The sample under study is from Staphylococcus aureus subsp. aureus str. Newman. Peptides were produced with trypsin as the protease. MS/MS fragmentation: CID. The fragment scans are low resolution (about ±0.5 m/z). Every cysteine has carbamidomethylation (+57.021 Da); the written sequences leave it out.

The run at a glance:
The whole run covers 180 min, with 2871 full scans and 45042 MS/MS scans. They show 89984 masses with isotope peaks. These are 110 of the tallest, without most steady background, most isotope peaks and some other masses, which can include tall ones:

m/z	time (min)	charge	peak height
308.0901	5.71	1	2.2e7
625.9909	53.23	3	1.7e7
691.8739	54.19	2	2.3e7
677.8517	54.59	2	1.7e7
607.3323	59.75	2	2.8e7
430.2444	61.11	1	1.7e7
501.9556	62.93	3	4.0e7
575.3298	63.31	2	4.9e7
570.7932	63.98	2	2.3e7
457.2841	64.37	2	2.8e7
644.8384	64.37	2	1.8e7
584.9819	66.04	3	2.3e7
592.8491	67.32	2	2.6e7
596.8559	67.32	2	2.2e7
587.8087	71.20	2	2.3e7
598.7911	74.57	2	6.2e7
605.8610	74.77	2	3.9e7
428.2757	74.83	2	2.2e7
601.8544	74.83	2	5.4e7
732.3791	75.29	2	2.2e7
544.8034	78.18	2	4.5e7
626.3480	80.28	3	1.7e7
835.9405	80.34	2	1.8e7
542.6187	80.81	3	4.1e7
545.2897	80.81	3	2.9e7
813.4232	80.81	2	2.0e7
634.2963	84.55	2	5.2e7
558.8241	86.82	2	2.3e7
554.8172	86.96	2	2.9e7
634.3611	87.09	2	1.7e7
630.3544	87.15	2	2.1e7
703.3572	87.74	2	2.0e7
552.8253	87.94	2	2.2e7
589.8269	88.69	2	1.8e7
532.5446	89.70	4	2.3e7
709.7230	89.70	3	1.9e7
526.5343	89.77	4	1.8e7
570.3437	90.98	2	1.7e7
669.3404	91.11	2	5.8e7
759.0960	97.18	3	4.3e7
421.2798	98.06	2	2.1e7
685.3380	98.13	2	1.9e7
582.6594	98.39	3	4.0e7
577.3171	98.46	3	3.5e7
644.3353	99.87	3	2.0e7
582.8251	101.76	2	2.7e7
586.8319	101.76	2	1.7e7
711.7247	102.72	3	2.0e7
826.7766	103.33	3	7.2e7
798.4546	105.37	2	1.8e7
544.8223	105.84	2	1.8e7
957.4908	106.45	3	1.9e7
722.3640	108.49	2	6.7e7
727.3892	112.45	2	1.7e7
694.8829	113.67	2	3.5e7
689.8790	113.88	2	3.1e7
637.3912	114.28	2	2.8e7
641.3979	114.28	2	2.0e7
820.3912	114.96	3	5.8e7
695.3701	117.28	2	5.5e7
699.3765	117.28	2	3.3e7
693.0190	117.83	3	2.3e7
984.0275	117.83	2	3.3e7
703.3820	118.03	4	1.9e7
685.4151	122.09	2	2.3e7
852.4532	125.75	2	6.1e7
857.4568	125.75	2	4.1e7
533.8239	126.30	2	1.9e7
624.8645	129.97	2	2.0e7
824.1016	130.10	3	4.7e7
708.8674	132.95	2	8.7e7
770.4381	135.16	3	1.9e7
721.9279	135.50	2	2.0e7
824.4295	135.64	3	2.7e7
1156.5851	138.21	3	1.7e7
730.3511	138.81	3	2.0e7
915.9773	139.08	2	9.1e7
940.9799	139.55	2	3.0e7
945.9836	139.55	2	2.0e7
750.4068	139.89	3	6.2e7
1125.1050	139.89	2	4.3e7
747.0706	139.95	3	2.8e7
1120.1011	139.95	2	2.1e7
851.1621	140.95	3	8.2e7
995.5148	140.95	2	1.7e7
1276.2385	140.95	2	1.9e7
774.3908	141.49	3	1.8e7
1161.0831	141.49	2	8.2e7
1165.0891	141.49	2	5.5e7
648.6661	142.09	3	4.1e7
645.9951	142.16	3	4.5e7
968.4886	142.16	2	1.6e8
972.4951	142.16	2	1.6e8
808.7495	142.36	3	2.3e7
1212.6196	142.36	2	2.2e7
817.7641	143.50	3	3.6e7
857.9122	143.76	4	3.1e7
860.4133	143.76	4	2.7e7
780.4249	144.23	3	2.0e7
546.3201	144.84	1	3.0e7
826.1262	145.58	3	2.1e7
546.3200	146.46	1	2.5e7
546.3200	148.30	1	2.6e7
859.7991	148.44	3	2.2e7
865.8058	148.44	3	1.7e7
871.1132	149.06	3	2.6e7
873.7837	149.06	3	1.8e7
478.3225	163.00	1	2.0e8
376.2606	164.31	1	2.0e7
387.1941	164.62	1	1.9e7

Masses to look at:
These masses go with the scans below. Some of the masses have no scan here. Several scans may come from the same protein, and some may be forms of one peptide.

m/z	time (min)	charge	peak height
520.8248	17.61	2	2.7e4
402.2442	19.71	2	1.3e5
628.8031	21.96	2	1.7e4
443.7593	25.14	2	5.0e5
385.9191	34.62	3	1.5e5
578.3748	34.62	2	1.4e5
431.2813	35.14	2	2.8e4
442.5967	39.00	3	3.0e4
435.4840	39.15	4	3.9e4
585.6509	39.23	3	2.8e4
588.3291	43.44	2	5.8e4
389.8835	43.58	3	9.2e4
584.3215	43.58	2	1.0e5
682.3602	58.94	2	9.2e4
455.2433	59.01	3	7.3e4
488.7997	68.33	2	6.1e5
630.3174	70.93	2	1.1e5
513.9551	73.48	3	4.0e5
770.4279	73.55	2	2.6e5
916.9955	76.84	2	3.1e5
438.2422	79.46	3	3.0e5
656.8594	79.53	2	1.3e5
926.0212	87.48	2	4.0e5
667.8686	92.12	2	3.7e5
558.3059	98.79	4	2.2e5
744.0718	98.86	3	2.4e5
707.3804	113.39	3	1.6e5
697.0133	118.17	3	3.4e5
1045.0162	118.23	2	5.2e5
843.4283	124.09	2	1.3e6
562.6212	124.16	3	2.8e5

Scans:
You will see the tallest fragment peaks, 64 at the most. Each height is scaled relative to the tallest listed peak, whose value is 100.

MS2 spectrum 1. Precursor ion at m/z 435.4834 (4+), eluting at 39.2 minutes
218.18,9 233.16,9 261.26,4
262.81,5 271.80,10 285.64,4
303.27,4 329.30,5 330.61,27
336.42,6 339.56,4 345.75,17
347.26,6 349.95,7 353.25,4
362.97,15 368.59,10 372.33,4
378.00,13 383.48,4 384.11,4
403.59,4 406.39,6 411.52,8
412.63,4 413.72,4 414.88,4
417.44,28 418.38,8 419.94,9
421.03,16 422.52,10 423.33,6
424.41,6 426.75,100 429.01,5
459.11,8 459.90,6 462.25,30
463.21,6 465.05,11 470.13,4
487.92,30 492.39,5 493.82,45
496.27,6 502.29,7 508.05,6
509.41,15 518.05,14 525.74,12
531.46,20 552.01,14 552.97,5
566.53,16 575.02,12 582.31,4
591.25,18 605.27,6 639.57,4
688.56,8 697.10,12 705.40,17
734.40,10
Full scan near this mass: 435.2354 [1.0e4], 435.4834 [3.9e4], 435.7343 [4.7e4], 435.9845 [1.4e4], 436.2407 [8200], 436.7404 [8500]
Proposed sequence: FIAHIKPVQNEDEAK
Assignment confidence: 99%
Not ruled out: none
Fragment ions: 218.18 [y2]; 233.16 [a2]; 261.26 [b2]; 345.75 [b9³⁺]; 347.26 [y3]; 417.44 [y7²⁺]; 426.75 [b11³⁺]; 462.25 [y4]; 463.21 [y4 iso1]; 493.82 [y13³⁺]; 518.05 [b9²⁺]; 575.02 [b10²⁺]; 582.31 [b5]; 591.25 [y5]; 697.10 [b12²⁺]; 705.40 [y6]

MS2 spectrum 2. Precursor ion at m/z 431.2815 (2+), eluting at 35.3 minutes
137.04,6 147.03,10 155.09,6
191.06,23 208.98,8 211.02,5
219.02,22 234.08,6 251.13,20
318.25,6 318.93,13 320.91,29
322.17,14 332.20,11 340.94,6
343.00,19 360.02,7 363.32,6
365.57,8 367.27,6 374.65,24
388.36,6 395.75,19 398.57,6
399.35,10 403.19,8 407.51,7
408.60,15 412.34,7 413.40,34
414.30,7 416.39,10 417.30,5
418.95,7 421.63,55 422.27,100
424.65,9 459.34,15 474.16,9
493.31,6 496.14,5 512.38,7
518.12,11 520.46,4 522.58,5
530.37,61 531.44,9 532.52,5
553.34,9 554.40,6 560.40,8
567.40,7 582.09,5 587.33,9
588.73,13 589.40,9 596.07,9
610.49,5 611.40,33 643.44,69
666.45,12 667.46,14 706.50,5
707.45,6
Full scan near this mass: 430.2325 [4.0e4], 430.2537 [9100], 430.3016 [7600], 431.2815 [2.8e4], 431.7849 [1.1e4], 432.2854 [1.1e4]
Proposed sequence: AFIAAIKK
Assignment confidence: 99%
Not ruled out: none
Fragment ions: 147.03 [y1]; 191.06 [a2]; 219.02 [b2]; 332.20 [b3]; 388.36 [y3]; 395.75 [y7²⁺]; 403.19 [b4]; 422.27 [p-H2O²⁺]; 459.34 [y4]; 474.16 [b5]; 512.38 [y5-H2O]; 530.37 [y5]; 531.44 [y5 iso1]; 587.33 [b6]; 643.44 [y6]

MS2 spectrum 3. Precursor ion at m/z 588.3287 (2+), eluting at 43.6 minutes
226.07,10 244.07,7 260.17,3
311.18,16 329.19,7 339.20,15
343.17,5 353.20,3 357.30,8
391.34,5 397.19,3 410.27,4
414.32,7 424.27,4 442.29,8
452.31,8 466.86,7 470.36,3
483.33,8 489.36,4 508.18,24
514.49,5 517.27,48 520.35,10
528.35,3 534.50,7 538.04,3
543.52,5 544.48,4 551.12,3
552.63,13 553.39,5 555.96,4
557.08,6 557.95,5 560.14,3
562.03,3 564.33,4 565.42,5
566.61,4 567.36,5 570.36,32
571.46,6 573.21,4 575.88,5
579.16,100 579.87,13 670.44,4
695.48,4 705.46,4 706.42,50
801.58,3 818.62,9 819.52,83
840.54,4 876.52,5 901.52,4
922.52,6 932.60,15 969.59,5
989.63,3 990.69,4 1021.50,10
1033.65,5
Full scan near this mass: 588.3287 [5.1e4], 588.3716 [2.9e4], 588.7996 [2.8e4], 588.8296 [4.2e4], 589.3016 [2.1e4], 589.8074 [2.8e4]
Proposed sequence: AATIIDAEHVK[+8.0142]
Assignment confidence: 99%
Not ruled out: none
Fragment ions: 226.07 [b3-H2O]; 329.19 [a4]; 339.20 [b4-H2O]; 357.30 [b4]; 391.34 [y3]; 410.27 [y7²⁺]; 452.31 [b5-H2O]; 466.86 [y8²⁺]; 470.36 [b5]; 517.27 [y9²⁺]; 520.35 [y4]; 567.36 [b6-H2O]; 579.16 [p-H2O²⁺]; 706.42 [y6]; 801.58 [y7-H2O]; 819.52 [y7]; 922.52 [b9]; 932.60 [y8]; 1021.50 [b10]; 1033.65 [y9]

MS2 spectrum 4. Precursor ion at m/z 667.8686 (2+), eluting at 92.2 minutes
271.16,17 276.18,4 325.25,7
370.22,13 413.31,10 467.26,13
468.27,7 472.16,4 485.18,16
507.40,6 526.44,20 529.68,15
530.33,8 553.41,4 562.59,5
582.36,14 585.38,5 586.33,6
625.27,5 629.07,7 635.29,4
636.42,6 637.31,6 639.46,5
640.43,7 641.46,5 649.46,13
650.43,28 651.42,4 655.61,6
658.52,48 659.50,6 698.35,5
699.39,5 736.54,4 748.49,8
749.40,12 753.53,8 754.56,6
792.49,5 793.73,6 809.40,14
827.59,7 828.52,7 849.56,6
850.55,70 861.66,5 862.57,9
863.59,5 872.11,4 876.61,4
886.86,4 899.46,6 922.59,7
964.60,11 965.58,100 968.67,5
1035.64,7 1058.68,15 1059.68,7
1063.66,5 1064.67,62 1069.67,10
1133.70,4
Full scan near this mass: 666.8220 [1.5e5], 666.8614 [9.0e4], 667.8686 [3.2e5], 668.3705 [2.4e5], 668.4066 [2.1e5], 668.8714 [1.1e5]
Proposed sequence: GNVVDPNILIDR[+10.0083]
Assignment confidence: 99%
Not ruled out: none
Fragment ions: 271.16 [b3]; 370.22 [b4]; 413.31 [y3]; 467.26 [b5-H2O]; 485.18 [b5]; 526.44 [y4]; 582.36 [b6]; 639.46 [y5]; 658.52 [p-H2O²⁺]; 736.54 [y6-NH3]; 753.53 [y6]; 792.49 [b8-NH3]; 809.40 [b8]; 850.55 [y7]; 922.59 [b9]; 965.58 [y8]; 1035.64 [b10]; 1064.67 [y9]; 1133.70 [b11-NH3]

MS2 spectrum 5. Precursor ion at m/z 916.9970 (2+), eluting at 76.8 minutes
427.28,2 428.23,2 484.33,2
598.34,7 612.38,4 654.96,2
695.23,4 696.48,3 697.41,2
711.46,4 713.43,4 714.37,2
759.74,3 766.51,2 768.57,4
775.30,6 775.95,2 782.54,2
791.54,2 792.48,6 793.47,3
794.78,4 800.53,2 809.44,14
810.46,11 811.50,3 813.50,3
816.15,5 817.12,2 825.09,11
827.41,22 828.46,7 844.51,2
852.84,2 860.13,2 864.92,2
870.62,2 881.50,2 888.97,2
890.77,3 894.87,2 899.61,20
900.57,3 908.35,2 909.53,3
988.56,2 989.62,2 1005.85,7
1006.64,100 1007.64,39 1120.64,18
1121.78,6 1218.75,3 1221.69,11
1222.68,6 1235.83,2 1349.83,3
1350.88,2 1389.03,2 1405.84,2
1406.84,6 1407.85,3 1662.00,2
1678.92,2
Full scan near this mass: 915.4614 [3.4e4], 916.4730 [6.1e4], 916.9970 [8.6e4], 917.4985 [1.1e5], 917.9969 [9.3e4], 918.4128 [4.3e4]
Proposed sequence: AILEGQTNPPTLNSEIK[+8.0142]
Assignment confidence: 99%
Not ruled out: none
Fragment ions: 427.28 [b4]; 598.34 [y5]; 612.38 [b6]; 696.48 [b7-NH3]; 697.41 [b7-NH3 iso1]; 711.46 [y6]; 713.43 [b7]; 714.37 [b7 iso1]; 768.57 [y14²⁺]; 809.44 [b8-H2O]; 825.09 [y15²⁺]; 827.41 [b8]; 828.46 [b8 iso1]; 909.53 [y8]; 988.56 [y9-H2O]; 1006.64 [y9]; 1007.64 [y9 iso1]; 1120.64 [y10]; 1121.78 [y10 iso1]; 1218.75 [b12-NH3]; 1221.69 [y11]; 1222.68 [y11 iso1]; 1235.83 [b12]; 1406.84 [y13]; 1407.85 [y13 iso1]; 1662.00 [b16-NH3]; 1678.92 [b16]

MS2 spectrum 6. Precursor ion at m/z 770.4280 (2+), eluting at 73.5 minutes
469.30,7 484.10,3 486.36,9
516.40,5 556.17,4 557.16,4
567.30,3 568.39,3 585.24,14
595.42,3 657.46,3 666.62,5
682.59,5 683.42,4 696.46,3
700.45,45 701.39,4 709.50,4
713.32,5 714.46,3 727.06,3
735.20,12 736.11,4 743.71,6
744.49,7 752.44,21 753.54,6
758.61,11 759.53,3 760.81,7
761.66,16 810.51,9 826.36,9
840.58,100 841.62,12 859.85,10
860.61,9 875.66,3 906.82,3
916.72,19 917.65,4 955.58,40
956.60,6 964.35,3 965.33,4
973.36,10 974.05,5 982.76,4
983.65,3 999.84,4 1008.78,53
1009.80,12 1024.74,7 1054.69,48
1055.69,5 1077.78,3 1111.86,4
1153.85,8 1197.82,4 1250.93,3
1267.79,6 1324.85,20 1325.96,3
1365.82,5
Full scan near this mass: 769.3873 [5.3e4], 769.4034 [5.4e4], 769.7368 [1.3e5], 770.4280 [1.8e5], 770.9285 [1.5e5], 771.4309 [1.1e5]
Proposed sequence: SKGNVVDPNILIDR
Assignment confidence: 99%
Not ruled out: none
Fragment ions: 469.30 [b5-NH3]; 486.36 [b5]; 516.40 [y4]; 568.39 [b6-NH3]; 585.24 [b6]; 700.45 [b7]; 701.39 [b7 iso1]; 727.06 [y13²⁺]; 761.66 [p-H2O²⁺]; 840.58 [y7]; 841.62 [y7 iso1]; 955.58 [y8]; 956.60 [y8 iso1]; 1024.74 [b10]; 1054.69 [y9]; 1055.69 [y9 iso1]; 1153.85 [y10]; 1267.79 [y11]; 1324.85 [y12]; 1325.96 [y12 iso1]; 1365.82 [b13]

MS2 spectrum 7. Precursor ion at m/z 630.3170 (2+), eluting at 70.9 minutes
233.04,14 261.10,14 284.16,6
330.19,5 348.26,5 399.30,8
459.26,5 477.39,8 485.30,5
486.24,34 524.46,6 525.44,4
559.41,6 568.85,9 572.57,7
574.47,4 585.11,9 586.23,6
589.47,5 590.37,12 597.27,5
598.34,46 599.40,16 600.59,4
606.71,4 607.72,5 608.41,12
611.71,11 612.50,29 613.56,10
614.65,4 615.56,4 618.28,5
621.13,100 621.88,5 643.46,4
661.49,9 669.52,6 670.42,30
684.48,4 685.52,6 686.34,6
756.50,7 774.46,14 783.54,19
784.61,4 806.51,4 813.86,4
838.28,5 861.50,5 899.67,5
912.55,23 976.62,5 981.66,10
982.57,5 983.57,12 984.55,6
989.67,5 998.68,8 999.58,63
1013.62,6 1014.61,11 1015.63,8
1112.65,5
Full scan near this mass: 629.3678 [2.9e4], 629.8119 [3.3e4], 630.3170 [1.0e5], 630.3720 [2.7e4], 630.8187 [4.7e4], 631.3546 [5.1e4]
Proposed sequence: M[+15.9949]LSEIAISDEK[+8.0142]
Assignment confidence: 99%
Not ruled out: none
Fragment ions: 261.10 [b2]; 284.16 [y2]; 330.19 [b3-H2O]; 348.26 [b3]; 399.30 [y3]; 459.26 [b4-H2O]; 477.39 [b4]; 486.24 [y4]; 590.37 [b5]; 599.40 [y5]; 600.59 [y5 iso1]; 621.13 [p-H2O²⁺]; 643.46 [b6-H2O]; 661.49 [b6]; 670.42 [y6]; 756.50 [b7-H2O]; 774.46 [b7]; 783.54 [y7]; 784.61 [y7 iso1]; 861.50 [b8]; 912.55 [y8]; 976.62 [b9]; 981.66 [y9-H2O]; 999.58 [y9]; 1112.65 [y10]

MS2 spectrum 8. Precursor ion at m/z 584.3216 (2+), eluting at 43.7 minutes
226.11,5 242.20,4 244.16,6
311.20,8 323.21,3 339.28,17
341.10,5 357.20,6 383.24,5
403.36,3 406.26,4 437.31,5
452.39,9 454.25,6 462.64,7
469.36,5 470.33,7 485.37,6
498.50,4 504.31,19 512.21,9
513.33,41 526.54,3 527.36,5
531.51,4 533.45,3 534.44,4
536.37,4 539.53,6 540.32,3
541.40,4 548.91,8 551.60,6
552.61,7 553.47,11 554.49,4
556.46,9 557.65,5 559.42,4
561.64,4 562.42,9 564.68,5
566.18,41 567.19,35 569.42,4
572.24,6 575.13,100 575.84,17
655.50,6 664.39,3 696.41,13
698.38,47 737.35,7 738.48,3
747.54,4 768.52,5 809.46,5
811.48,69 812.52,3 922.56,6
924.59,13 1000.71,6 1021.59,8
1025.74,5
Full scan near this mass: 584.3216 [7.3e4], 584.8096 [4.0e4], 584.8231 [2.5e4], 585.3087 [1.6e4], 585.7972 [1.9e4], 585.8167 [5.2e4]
Against scan 3, the neutral mass is about 8.01 Da lighter. Recurring here: that scan's b4, b5, b9 and b10. Shifted by that mass, divided by the ion's charge: scan 3's y3 to 383.24, y4 to 512.21, y6 to 698.38, y7 to 811.48, y7²⁺ to 406.26.
Proposed sequence: AATIIDAEHVK
Assignment confidence: 99%
Not ruled out: none
Fragment ions: 226.11 [b3-H2O]; 244.16 [b3]; 339.28 [b4-H2O]; 357.20 [b4]; 383.24 [y3]; 406.26 [y7²⁺]; 452.39 [b5-H2O]; 470.33 [b5]; 504.31 [y9-H2O²⁺]; 512.21 [y4]; 513.33 [y9²⁺]; 548.91 [y10²⁺]; 575.13 [p-H2O²⁺]; 698.38 [y6]; 811.48 [y7]; 812.52 [y7 iso1]; 922.56 [b9]; 924.59 [y8]; 1021.59 [b10]

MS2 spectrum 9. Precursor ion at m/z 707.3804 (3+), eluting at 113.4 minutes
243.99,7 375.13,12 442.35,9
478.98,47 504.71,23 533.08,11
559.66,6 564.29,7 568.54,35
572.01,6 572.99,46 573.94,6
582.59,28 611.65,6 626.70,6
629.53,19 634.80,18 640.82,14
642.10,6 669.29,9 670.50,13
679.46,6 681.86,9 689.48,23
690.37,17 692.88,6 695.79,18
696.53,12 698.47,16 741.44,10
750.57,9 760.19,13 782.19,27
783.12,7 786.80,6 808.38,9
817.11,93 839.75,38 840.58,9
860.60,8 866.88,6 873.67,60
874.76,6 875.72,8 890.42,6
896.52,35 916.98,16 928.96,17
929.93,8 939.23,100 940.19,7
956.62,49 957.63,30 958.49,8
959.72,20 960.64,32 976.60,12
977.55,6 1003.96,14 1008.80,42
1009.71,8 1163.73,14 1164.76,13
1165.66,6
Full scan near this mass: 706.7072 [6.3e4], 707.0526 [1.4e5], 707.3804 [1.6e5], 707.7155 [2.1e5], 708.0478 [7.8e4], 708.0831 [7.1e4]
Proposed sequence: NEMINNFIK[+8.0142]PGLADLAVSR[+10.0083]
Assignment confidence: 99%
Not ruled out: none
Fragment ions: 243.99 [b2]; 375.13 [b3]; 442.35 [y4]; 504.71 [y10²⁺]; 572.99 [y11²⁺]; 626.70 [y17³⁺]; 629.53 [y12²⁺]; 670.50 [y6]; 741.44 [y7]; 760.19 [y14²⁺]; 817.11 [y15²⁺]; 839.75 [b15²⁺]; 873.67 [y16²⁺]; 875.72 [b16²⁺]; 939.23 [y17²⁺]; 959.72 [b18-H2O²⁺]; 976.60 [b8]; 977.55 [b8 iso1]; 1003.96 [y18²⁺]; 1008.80 [y10]; 1009.71 [y10 iso1]

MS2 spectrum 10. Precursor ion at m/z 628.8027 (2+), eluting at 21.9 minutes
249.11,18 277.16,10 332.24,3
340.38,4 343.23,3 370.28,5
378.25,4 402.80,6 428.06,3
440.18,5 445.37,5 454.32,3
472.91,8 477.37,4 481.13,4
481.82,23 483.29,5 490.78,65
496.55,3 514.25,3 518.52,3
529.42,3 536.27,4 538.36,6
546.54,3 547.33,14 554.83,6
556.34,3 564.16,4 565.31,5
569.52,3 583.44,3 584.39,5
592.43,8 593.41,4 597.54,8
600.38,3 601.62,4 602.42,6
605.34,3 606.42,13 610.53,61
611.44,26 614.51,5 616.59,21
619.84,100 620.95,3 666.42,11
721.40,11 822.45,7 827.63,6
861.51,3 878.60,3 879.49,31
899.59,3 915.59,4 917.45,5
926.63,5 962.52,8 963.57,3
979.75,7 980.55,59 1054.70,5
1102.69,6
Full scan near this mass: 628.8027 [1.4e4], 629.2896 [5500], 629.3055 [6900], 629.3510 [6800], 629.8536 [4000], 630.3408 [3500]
Proposed sequence: YLTGTDEHGQK[+8.0142]
Assignment confidence: 99%
Not ruled out: none
Fragment ions: 249.11 [a2]; 277.16 [b2]; 340.38 [y3]; 378.25 [b3]; 477.37 [y4]; 481.82 [y9-H2O²⁺]; 490.78 [y9²⁺]; 536.27 [b5]; 547.33 [y10²⁺]; 606.42 [y5]; 619.84 [p-H2O²⁺]; 721.40 [y6]; 822.45 [y7]; 861.51 [y8-H2O]; 879.49 [y8]; 917.45 [b8]; 962.52 [y9-H2O]; 980.55 [y9]; 1102.69 [b10]

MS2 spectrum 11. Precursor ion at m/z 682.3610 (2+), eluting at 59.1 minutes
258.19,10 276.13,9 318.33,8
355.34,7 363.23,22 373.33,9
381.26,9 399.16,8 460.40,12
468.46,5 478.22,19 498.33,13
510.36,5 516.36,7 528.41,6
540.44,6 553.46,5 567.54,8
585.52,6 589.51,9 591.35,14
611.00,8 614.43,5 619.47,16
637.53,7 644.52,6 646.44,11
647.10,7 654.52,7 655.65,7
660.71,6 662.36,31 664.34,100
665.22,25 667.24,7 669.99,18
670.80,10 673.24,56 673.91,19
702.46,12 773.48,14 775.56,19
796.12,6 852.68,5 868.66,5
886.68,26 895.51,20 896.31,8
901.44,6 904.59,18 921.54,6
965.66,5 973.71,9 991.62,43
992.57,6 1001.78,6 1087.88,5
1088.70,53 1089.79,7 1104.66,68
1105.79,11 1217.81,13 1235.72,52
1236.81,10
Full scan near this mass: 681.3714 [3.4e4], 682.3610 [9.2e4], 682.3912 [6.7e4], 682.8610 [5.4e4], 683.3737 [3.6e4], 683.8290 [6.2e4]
Proposed sequence: KMLSEIAISDEK
Assignment confidence: 99%
Not ruled out: none
Fragment ions: 258.19 [y2-H2O]; 276.13 [y2]; 355.34 [b3-H2O]; 373.33 [b3]; 460.40 [b4]; 478.22 [y4]; 589.51 [b5]; 591.35 [y5]; 644.52 [y6-H2O]; 662.36 [y6]; 673.24 [p-H2O²⁺]; 702.46 [b6]; 773.48 [b7]; 775.56 [y7]; 868.66 [b8-H2O]; 886.68 [b8]; 904.59 [y8]; 973.71 [b9]; 991.62 [y9]; 992.57 [y9 iso1]; 1088.70 [b10]; 1089.79 [b10 iso1]; 1104.66 [y10]; 1105.79 [y10 iso1]; 1217.81 [b11]; 1235.72 [y11]; 1236.81 [y11 iso1]

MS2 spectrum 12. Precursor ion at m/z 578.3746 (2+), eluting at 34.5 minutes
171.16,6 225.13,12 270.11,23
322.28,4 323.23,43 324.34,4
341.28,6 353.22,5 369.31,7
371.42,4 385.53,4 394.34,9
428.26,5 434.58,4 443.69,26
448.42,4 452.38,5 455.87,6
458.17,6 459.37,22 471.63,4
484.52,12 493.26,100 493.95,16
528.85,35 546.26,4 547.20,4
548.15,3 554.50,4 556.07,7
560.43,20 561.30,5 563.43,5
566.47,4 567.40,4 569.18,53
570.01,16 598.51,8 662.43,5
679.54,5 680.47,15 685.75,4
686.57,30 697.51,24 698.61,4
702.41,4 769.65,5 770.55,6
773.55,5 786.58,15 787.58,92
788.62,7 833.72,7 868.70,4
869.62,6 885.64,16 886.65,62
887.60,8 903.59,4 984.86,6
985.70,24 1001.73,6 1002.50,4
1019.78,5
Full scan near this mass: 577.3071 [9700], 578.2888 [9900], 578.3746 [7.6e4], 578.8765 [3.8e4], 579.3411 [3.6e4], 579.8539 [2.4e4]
Proposed sequence: VAVVTNLK[+8.0142]PAK[+8.0142]
Assignment confidence: 99%
Not ruled out: none
Fragment ions: 171.16 [b2]; 270.11 [b3]; 323.23 [y3]; 341.28 [a4]; 369.31 [b4]; 394.34 [y7²⁺]; 452.38 [b5-H2O]; 459.37 [y4]; 484.52 [y9-H2O²⁺]; 493.26 [y9²⁺]; 528.85 [y10²⁺]; 554.50 [y5-H2O]; 566.47 [b6-H2O]; 567.40 [b6-NH3]; 569.18 [p-H2O²⁺]; 679.54 [b7-H2O]; 680.47 [b7-NH3]; 686.57 [y6]; 697.51 [b7]; 698.61 [b7 iso1]; 770.55 [y7-NH3]; 787.58 [y7]; 788.62 [y7 iso1]; 833.72 [b8]; 868.70 [y8-H2O]; 869.62 [y8-NH3]; 886.65 [y8]; 887.60 [y8 iso1]; 985.70 [y9]; 1001.73 [b10]

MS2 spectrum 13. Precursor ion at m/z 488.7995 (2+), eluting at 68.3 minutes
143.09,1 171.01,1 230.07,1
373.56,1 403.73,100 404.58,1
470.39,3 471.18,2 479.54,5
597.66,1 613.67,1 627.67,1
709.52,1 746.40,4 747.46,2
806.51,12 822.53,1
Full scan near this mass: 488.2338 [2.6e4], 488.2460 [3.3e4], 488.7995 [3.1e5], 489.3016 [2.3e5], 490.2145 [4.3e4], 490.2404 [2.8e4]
Proposed sequence: unknown

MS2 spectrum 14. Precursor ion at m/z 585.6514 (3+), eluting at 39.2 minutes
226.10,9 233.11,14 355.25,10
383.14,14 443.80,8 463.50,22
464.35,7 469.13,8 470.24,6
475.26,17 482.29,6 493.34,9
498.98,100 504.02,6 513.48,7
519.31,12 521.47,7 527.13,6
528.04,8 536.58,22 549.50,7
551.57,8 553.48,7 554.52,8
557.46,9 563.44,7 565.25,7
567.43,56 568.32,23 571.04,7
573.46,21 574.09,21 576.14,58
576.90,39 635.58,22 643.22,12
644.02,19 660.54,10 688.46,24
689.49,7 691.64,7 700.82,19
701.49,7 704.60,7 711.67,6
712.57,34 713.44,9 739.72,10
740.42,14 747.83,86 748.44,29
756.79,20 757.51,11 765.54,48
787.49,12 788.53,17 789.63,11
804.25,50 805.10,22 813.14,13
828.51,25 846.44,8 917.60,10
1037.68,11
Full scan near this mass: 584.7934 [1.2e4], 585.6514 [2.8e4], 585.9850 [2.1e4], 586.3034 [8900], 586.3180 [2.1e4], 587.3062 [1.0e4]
Proposed sequence: FIAHIK[+8.0142]PVQNEDEAK[+8.0142]
Assignment confidence: 99%
Not ruled out: none
Fragment ions: 226.10 [y2]; 233.11 [a2]; 355.25 [y3]; 469.13 [b4]; 498.98 [y13³⁺]; 519.31 [y9²⁺]; 644.02 [y11²⁺]; 700.82 [b12²⁺]; 712.57 [y12²⁺]; 747.83 [y13²⁺]; 765.54 [b13²⁺]; 804.25 [y14²⁺]; 1037.68 [y9]

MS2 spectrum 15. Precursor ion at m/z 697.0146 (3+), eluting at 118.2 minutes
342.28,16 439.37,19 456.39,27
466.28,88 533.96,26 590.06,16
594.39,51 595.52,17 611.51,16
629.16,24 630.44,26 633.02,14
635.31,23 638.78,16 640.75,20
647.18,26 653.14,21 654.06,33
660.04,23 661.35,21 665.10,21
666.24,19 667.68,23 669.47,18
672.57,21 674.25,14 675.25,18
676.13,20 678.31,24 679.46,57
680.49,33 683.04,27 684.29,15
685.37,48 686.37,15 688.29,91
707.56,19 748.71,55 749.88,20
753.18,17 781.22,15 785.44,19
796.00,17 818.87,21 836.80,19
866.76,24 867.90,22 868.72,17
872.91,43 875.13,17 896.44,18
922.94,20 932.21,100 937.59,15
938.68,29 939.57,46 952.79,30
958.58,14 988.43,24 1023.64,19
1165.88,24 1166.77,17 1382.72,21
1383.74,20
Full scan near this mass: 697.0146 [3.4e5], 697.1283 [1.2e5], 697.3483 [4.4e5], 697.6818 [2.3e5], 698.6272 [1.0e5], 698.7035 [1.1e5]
Proposed sequence: LLEFYDQNPDFIQPPSR[+10.0083]
Assignment confidence: 99%
Not ruled out: none
Fragment ions: 466.28 [y4]; 533.96 [y9²⁺]; 594.39 [y5]; 595.52 [y5 iso1]; 683.04 [b11-H2O²⁺]; 707.56 [y6]; 748.71 [b12²⁺]; 781.22 [b6]; 932.21 [y15²⁺]; 952.79 [b16²⁺]; 988.43 [y16²⁺]; 1023.64 [b8]; 1382.72 [b11]; 1383.74 [b11 iso1]

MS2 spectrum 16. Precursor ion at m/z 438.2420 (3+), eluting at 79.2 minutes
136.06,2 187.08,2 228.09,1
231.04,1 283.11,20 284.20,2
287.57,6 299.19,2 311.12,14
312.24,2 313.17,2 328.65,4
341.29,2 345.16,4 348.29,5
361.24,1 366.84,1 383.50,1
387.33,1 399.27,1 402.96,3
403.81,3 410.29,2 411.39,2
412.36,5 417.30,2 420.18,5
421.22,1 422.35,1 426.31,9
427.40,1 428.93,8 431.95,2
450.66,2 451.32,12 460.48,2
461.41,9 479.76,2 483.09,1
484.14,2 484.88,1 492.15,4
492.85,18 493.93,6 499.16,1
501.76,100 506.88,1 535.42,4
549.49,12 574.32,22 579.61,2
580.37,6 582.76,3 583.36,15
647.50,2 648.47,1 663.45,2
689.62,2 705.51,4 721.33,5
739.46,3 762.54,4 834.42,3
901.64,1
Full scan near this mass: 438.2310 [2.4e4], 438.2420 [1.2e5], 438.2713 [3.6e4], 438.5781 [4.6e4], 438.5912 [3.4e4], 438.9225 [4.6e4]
Proposed sequence: FYTPDDIIGK[+8.0142]K[+8.0142]
Assignment confidence: 99%
Not ruled out: none
Fragment ions: 136.06 [Y immonium]; 283.11 [a2]; 311.12 [b2]; 345.16 [y6²⁺]; 348.29 [y3]; 402.96 [y7²⁺]; 412.36 [b3]; 451.32 [y8²⁺]; 461.41 [y4]; 492.85 [y9-H2O²⁺]; 501.76 [y9²⁺]; 574.32 [y5 or y10-H2O²⁺]; 583.36 [y10²⁺]; 721.33 [b6-H2O]; 739.46 [b6]; 834.42 [b7-H2O]

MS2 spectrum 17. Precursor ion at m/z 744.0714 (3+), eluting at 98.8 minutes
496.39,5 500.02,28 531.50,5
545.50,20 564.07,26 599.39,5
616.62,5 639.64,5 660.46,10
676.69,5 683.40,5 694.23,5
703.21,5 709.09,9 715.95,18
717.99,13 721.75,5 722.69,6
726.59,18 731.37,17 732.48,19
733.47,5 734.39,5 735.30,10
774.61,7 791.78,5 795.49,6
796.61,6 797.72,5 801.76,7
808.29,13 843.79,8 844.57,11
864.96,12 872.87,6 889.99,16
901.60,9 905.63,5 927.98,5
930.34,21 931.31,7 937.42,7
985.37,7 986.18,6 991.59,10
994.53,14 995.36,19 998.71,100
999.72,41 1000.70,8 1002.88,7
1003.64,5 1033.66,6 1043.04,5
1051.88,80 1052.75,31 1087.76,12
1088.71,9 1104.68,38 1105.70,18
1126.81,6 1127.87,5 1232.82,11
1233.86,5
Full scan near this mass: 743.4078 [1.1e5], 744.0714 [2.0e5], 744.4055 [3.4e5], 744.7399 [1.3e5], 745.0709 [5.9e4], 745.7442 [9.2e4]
Proposed sequence: KNEMINNFIKPGLADLAVSR
Assignment confidence: 99%
Not ruled out: none
Fragment ions: 496.39 [b8²⁺]; 500.02 [y10²⁺]; 545.50 [y5]; 564.07 [y11²⁺]; 599.39 [b5-NH3]; 660.46 [y6]; 808.29 [y15²⁺]; 843.79 [b15²⁺]; 844.57 [y8]; 864.96 [y16²⁺]; 901.60 [y9]; 930.34 [y17²⁺]; 991.59 [b8]; 994.53 [y18²⁺]; 998.71 [y10]; 999.72 [y10 iso1]; 1051.88 [y19²⁺]; 1104.68 [b9]; 1105.70 [b9 iso1]; 1126.81 [y11]; 1127.87 [y11 iso1]; 1232.82 [b10]; 1233.86 [b10 iso1]

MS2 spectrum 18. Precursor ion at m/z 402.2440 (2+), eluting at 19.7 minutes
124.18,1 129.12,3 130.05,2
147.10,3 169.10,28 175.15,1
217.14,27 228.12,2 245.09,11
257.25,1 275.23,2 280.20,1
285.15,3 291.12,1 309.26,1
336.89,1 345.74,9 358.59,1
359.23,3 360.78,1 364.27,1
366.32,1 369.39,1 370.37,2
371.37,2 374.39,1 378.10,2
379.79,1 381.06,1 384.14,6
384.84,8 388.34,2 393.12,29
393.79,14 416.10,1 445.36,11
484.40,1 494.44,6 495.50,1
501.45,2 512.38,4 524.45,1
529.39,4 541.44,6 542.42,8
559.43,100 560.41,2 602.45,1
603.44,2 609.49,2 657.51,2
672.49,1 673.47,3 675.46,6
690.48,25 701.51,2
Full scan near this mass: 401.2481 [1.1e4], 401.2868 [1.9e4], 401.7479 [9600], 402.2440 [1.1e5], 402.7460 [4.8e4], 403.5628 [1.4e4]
Proposed sequence: LMNGLKK
Assignment confidence: 99%
Not ruled out: none
Fragment ions: 129.12 [y1-H2O]; 147.10 [y1]; 217.14 [a2]; 245.09 [b2]; 275.23 [y2]; 345.74 [y6²⁺]; 359.23 [b3]; 370.37 [y3-H2O]; 393.12 [p-H2O²⁺]; 445.36 [y4]; 512.38 [b5-NH3]; 529.39 [b5]; 541.44 [y5-H2O]; 542.42 [y5-NH3]; 559.43 [y5]; 560.41 [y5 iso1]; 657.51 [b6]; 673.47 [y6-NH3]; 690.48 [y6]

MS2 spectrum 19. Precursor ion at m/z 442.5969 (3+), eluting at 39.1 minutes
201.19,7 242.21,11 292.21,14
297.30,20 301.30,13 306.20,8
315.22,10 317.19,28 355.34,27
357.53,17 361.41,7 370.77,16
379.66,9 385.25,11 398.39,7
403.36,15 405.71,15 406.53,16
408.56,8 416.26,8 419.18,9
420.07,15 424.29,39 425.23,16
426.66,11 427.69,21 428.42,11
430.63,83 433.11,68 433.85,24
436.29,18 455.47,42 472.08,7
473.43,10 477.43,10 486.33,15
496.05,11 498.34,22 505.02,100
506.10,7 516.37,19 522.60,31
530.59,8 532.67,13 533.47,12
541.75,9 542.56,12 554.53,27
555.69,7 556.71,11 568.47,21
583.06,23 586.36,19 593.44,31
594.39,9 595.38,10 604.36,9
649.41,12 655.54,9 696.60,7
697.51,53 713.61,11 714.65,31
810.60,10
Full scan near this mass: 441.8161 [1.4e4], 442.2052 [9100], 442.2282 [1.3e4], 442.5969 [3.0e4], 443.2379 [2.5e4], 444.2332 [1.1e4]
Proposed sequence: K[+8.0142]EHIIENVISK[+8.0142]
Assignment confidence: 99%
Not ruled out: none
Fragment ions: 242.21 [y2]; 315.22 [b5²⁺]; 355.34 [y3]; 385.25 [b3-H2O]; 403.36 [b3]; 486.33 [b8²⁺]; 498.34 [b4-H2O]; 516.37 [b4]; 568.47 [y5]; 586.36 [b10²⁺ or y10-H2O²⁺]; 595.38 [y10²⁺]; 697.51 [y6]; 810.60 [y7]

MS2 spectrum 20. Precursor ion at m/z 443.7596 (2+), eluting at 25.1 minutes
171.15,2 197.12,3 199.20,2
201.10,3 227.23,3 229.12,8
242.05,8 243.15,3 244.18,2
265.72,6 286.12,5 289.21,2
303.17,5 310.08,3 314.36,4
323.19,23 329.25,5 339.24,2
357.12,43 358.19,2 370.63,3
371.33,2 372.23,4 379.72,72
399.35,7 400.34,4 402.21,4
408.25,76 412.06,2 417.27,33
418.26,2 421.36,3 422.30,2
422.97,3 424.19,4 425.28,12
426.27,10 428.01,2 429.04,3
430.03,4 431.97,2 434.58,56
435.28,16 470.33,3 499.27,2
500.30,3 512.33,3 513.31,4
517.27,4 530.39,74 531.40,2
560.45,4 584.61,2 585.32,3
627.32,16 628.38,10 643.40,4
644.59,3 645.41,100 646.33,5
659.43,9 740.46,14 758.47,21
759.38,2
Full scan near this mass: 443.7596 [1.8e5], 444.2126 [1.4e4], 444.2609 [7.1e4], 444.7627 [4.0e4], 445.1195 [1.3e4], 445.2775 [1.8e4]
Proposed sequence: AGIDINRK
Assignment confidence: 99%
Not ruled out: none
Fragment ions: 242.05 [b3]; 303.17 [y2]; 323.19 [y5²⁺]; 339.24 [b4-H2O]; 357.12 [b4]; 358.19 [b4 iso1]; 379.72 [y6²⁺]; 408.25 [y7²⁺]; 417.27 [y3]; 418.26 [y3 iso1]; 434.58 [p-H2O²⁺]; 470.33 [b5]; 513.31 [y4-NH3]; 530.39 [y4]; 531.40 [y4 iso1]; 627.32 [y5-H2O]; 645.41 [y5]; 646.33 [y5 iso1]; 740.46 [b7]; 758.47 [y6]; 759.38 [y6 iso1]

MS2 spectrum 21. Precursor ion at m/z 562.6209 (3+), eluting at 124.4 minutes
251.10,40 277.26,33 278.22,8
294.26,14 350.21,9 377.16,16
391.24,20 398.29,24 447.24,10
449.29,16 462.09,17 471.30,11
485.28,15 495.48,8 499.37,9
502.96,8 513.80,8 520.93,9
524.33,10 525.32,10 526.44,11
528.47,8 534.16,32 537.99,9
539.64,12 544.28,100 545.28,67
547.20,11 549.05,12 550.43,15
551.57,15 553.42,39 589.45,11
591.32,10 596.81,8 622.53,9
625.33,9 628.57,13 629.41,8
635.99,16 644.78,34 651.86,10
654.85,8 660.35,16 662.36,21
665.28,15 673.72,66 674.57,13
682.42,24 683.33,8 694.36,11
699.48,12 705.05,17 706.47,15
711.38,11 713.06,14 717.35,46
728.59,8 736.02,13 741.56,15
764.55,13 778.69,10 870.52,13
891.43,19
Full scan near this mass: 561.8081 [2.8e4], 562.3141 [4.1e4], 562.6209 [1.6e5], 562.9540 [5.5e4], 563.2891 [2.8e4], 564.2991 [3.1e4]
Proposed sequence: TNFDLANDLGNLVNR[+10.0083]
Assignment confidence: 85%
Not ruled out: none
Fragment ions: 398.29 [y3 or y7²⁺]; 502.96 [b9²⁺]; 591.32 [b5]; 625.33 [y5]; 644.78 [b12²⁺]; 662.36 [b6 or y12²⁺]; 682.42 [y6]; 683.33 [y6 iso1]; 694.36 [b13²⁺]; 736.02 [y13²⁺]; 891.43 [b8]

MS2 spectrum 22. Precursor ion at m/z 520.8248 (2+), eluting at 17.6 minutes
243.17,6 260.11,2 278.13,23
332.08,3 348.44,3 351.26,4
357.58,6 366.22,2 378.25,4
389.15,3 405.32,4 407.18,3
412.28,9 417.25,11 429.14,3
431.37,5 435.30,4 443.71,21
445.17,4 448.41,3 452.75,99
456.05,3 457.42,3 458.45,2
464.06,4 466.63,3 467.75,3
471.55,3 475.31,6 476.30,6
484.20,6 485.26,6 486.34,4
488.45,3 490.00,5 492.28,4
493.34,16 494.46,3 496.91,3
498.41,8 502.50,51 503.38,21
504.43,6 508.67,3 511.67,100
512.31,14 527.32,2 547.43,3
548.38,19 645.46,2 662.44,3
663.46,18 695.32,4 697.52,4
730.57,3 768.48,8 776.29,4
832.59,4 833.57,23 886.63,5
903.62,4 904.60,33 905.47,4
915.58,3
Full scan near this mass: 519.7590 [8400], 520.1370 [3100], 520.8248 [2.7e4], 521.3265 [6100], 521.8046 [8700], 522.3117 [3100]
Proposed sequence: K[+8.0142]AGIDINR[+10.0083]K[+8.0142]
Assignment confidence: 99%
Not ruled out: none
Fragment ions: 378.25 [b4]; 417.25 [y3-H2O or y7²⁺]; 435.30 [y3]; 443.71 [b8²⁺ or y8-H2O²⁺]; 452.75 [y8²⁺]; 475.31 [b5-H2O]; 476.30 [b5-NH3]; 493.34 [b5]; 494.46 [b5 iso1]; 511.67 [p-H2O²⁺]; 548.38 [y4]; 645.46 [y5-H2O]; 663.46 [y5]; 833.57 [y7]; 904.60 [y8]; 905.47 [y8 iso1]

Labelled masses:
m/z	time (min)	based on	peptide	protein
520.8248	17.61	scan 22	K[+8.0142]AGIDINR[+10.0083]K[+8.0142]	rplT
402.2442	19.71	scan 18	LMNGLKK	rplT
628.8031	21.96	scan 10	YLTGTDEHGQK[+8.0142]	metG
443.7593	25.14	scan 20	AGIDINRK	rplT
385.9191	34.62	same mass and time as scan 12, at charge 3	VAVVTNLK[+8.0142]PAK[+8.0142]	metG
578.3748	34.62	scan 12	VAVVTNLK[+8.0142]PAK[+8.0142]	metG
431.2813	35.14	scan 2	AFIAAIKK	Uncharacterized protein (A0A0H3KF48)
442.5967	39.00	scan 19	K[+8.0142]EHIIENVISK[+8.0142]	Uncharacterized protein (A0A0H3KF48)
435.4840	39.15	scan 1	FIAHIKPVQNEDEAK	Uncharacterized protein (A0A0H3KF48)
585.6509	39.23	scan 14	FIAHIK[+8.0142]PVQNEDEAK[+8.0142]	Uncharacterized protein (A0A0H3KF48)
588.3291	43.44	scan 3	AATIIDAEHVK[+8.0142]	metG
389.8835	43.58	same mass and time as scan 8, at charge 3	AATIIDAEHVK	metG
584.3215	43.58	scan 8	AATIIDAEHVK	metG
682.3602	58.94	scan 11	KMLSEIAISDEK	rplT
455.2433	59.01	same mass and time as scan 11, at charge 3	KMLSEIAISDEK	rplT
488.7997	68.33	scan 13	no label	-
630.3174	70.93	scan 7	M[+15.9949]LSEIAISDEK[+8.0142]	rplT
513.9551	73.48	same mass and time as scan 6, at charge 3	SKGNVVDPNILIDR	metG
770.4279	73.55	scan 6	SKGNVVDPNILIDR	metG
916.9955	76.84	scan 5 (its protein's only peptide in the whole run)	AILEGQTNPPTLNSEIK[+8.0142]	Uncharacterized protein (A0A0H3KFQ9) (rests on one peptide)
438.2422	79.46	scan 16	FYTPDDIIGK[+8.0142]K[+8.0142]	metG
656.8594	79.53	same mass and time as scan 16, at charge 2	FYTPDDIIGK[+8.0142]K[+8.0142]	metG
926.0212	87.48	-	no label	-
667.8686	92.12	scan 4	GNVVDPNILIDR[+10.0083]	metG
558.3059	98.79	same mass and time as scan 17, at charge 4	KNEMINNFIKPGLADLAVSR	metG
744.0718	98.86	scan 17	KNEMINNFIKPGLADLAVSR	metG
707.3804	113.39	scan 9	NEMINNFIK[+8.0142]PGLADLAVSR[+10.0083]	metG
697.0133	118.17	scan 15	LLEFYDQNPDFIQPPSR[+10.0083]	metG
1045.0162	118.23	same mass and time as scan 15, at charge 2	LLEFYDQNPDFIQPPSR[+10.0083]	metG
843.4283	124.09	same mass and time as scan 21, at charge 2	TNFDLANDLGNLVNR[+10.0083]	metG
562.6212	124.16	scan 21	TNFDLANDLGNLVNR[+10.0083]	metG

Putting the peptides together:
- Scans 1, 2, 14 and 19: 3 peptides of Uncharacterized protein (NWMN_0717, A0A0H3KF48). These scans cover residues 10-20 and 23-45 of its 213 residues.
- Scans 3, 4, 6, 8, 9, 10, 12, 15, 16, 17 and 21: 10 peptides of Methionine--tRNA ligase (metG, P67578). These scans cover residues 46-56, 181-217, 312-325, 356-370, 565-575 and 601-622 of its 657 residues.
- Scans 7, 11, 18, 20 and 22: 5 peptides of Large ribosomal subunit protein bL20 (rplT, A6QHL2). These scans cover residues 79-104 of its 118 residues.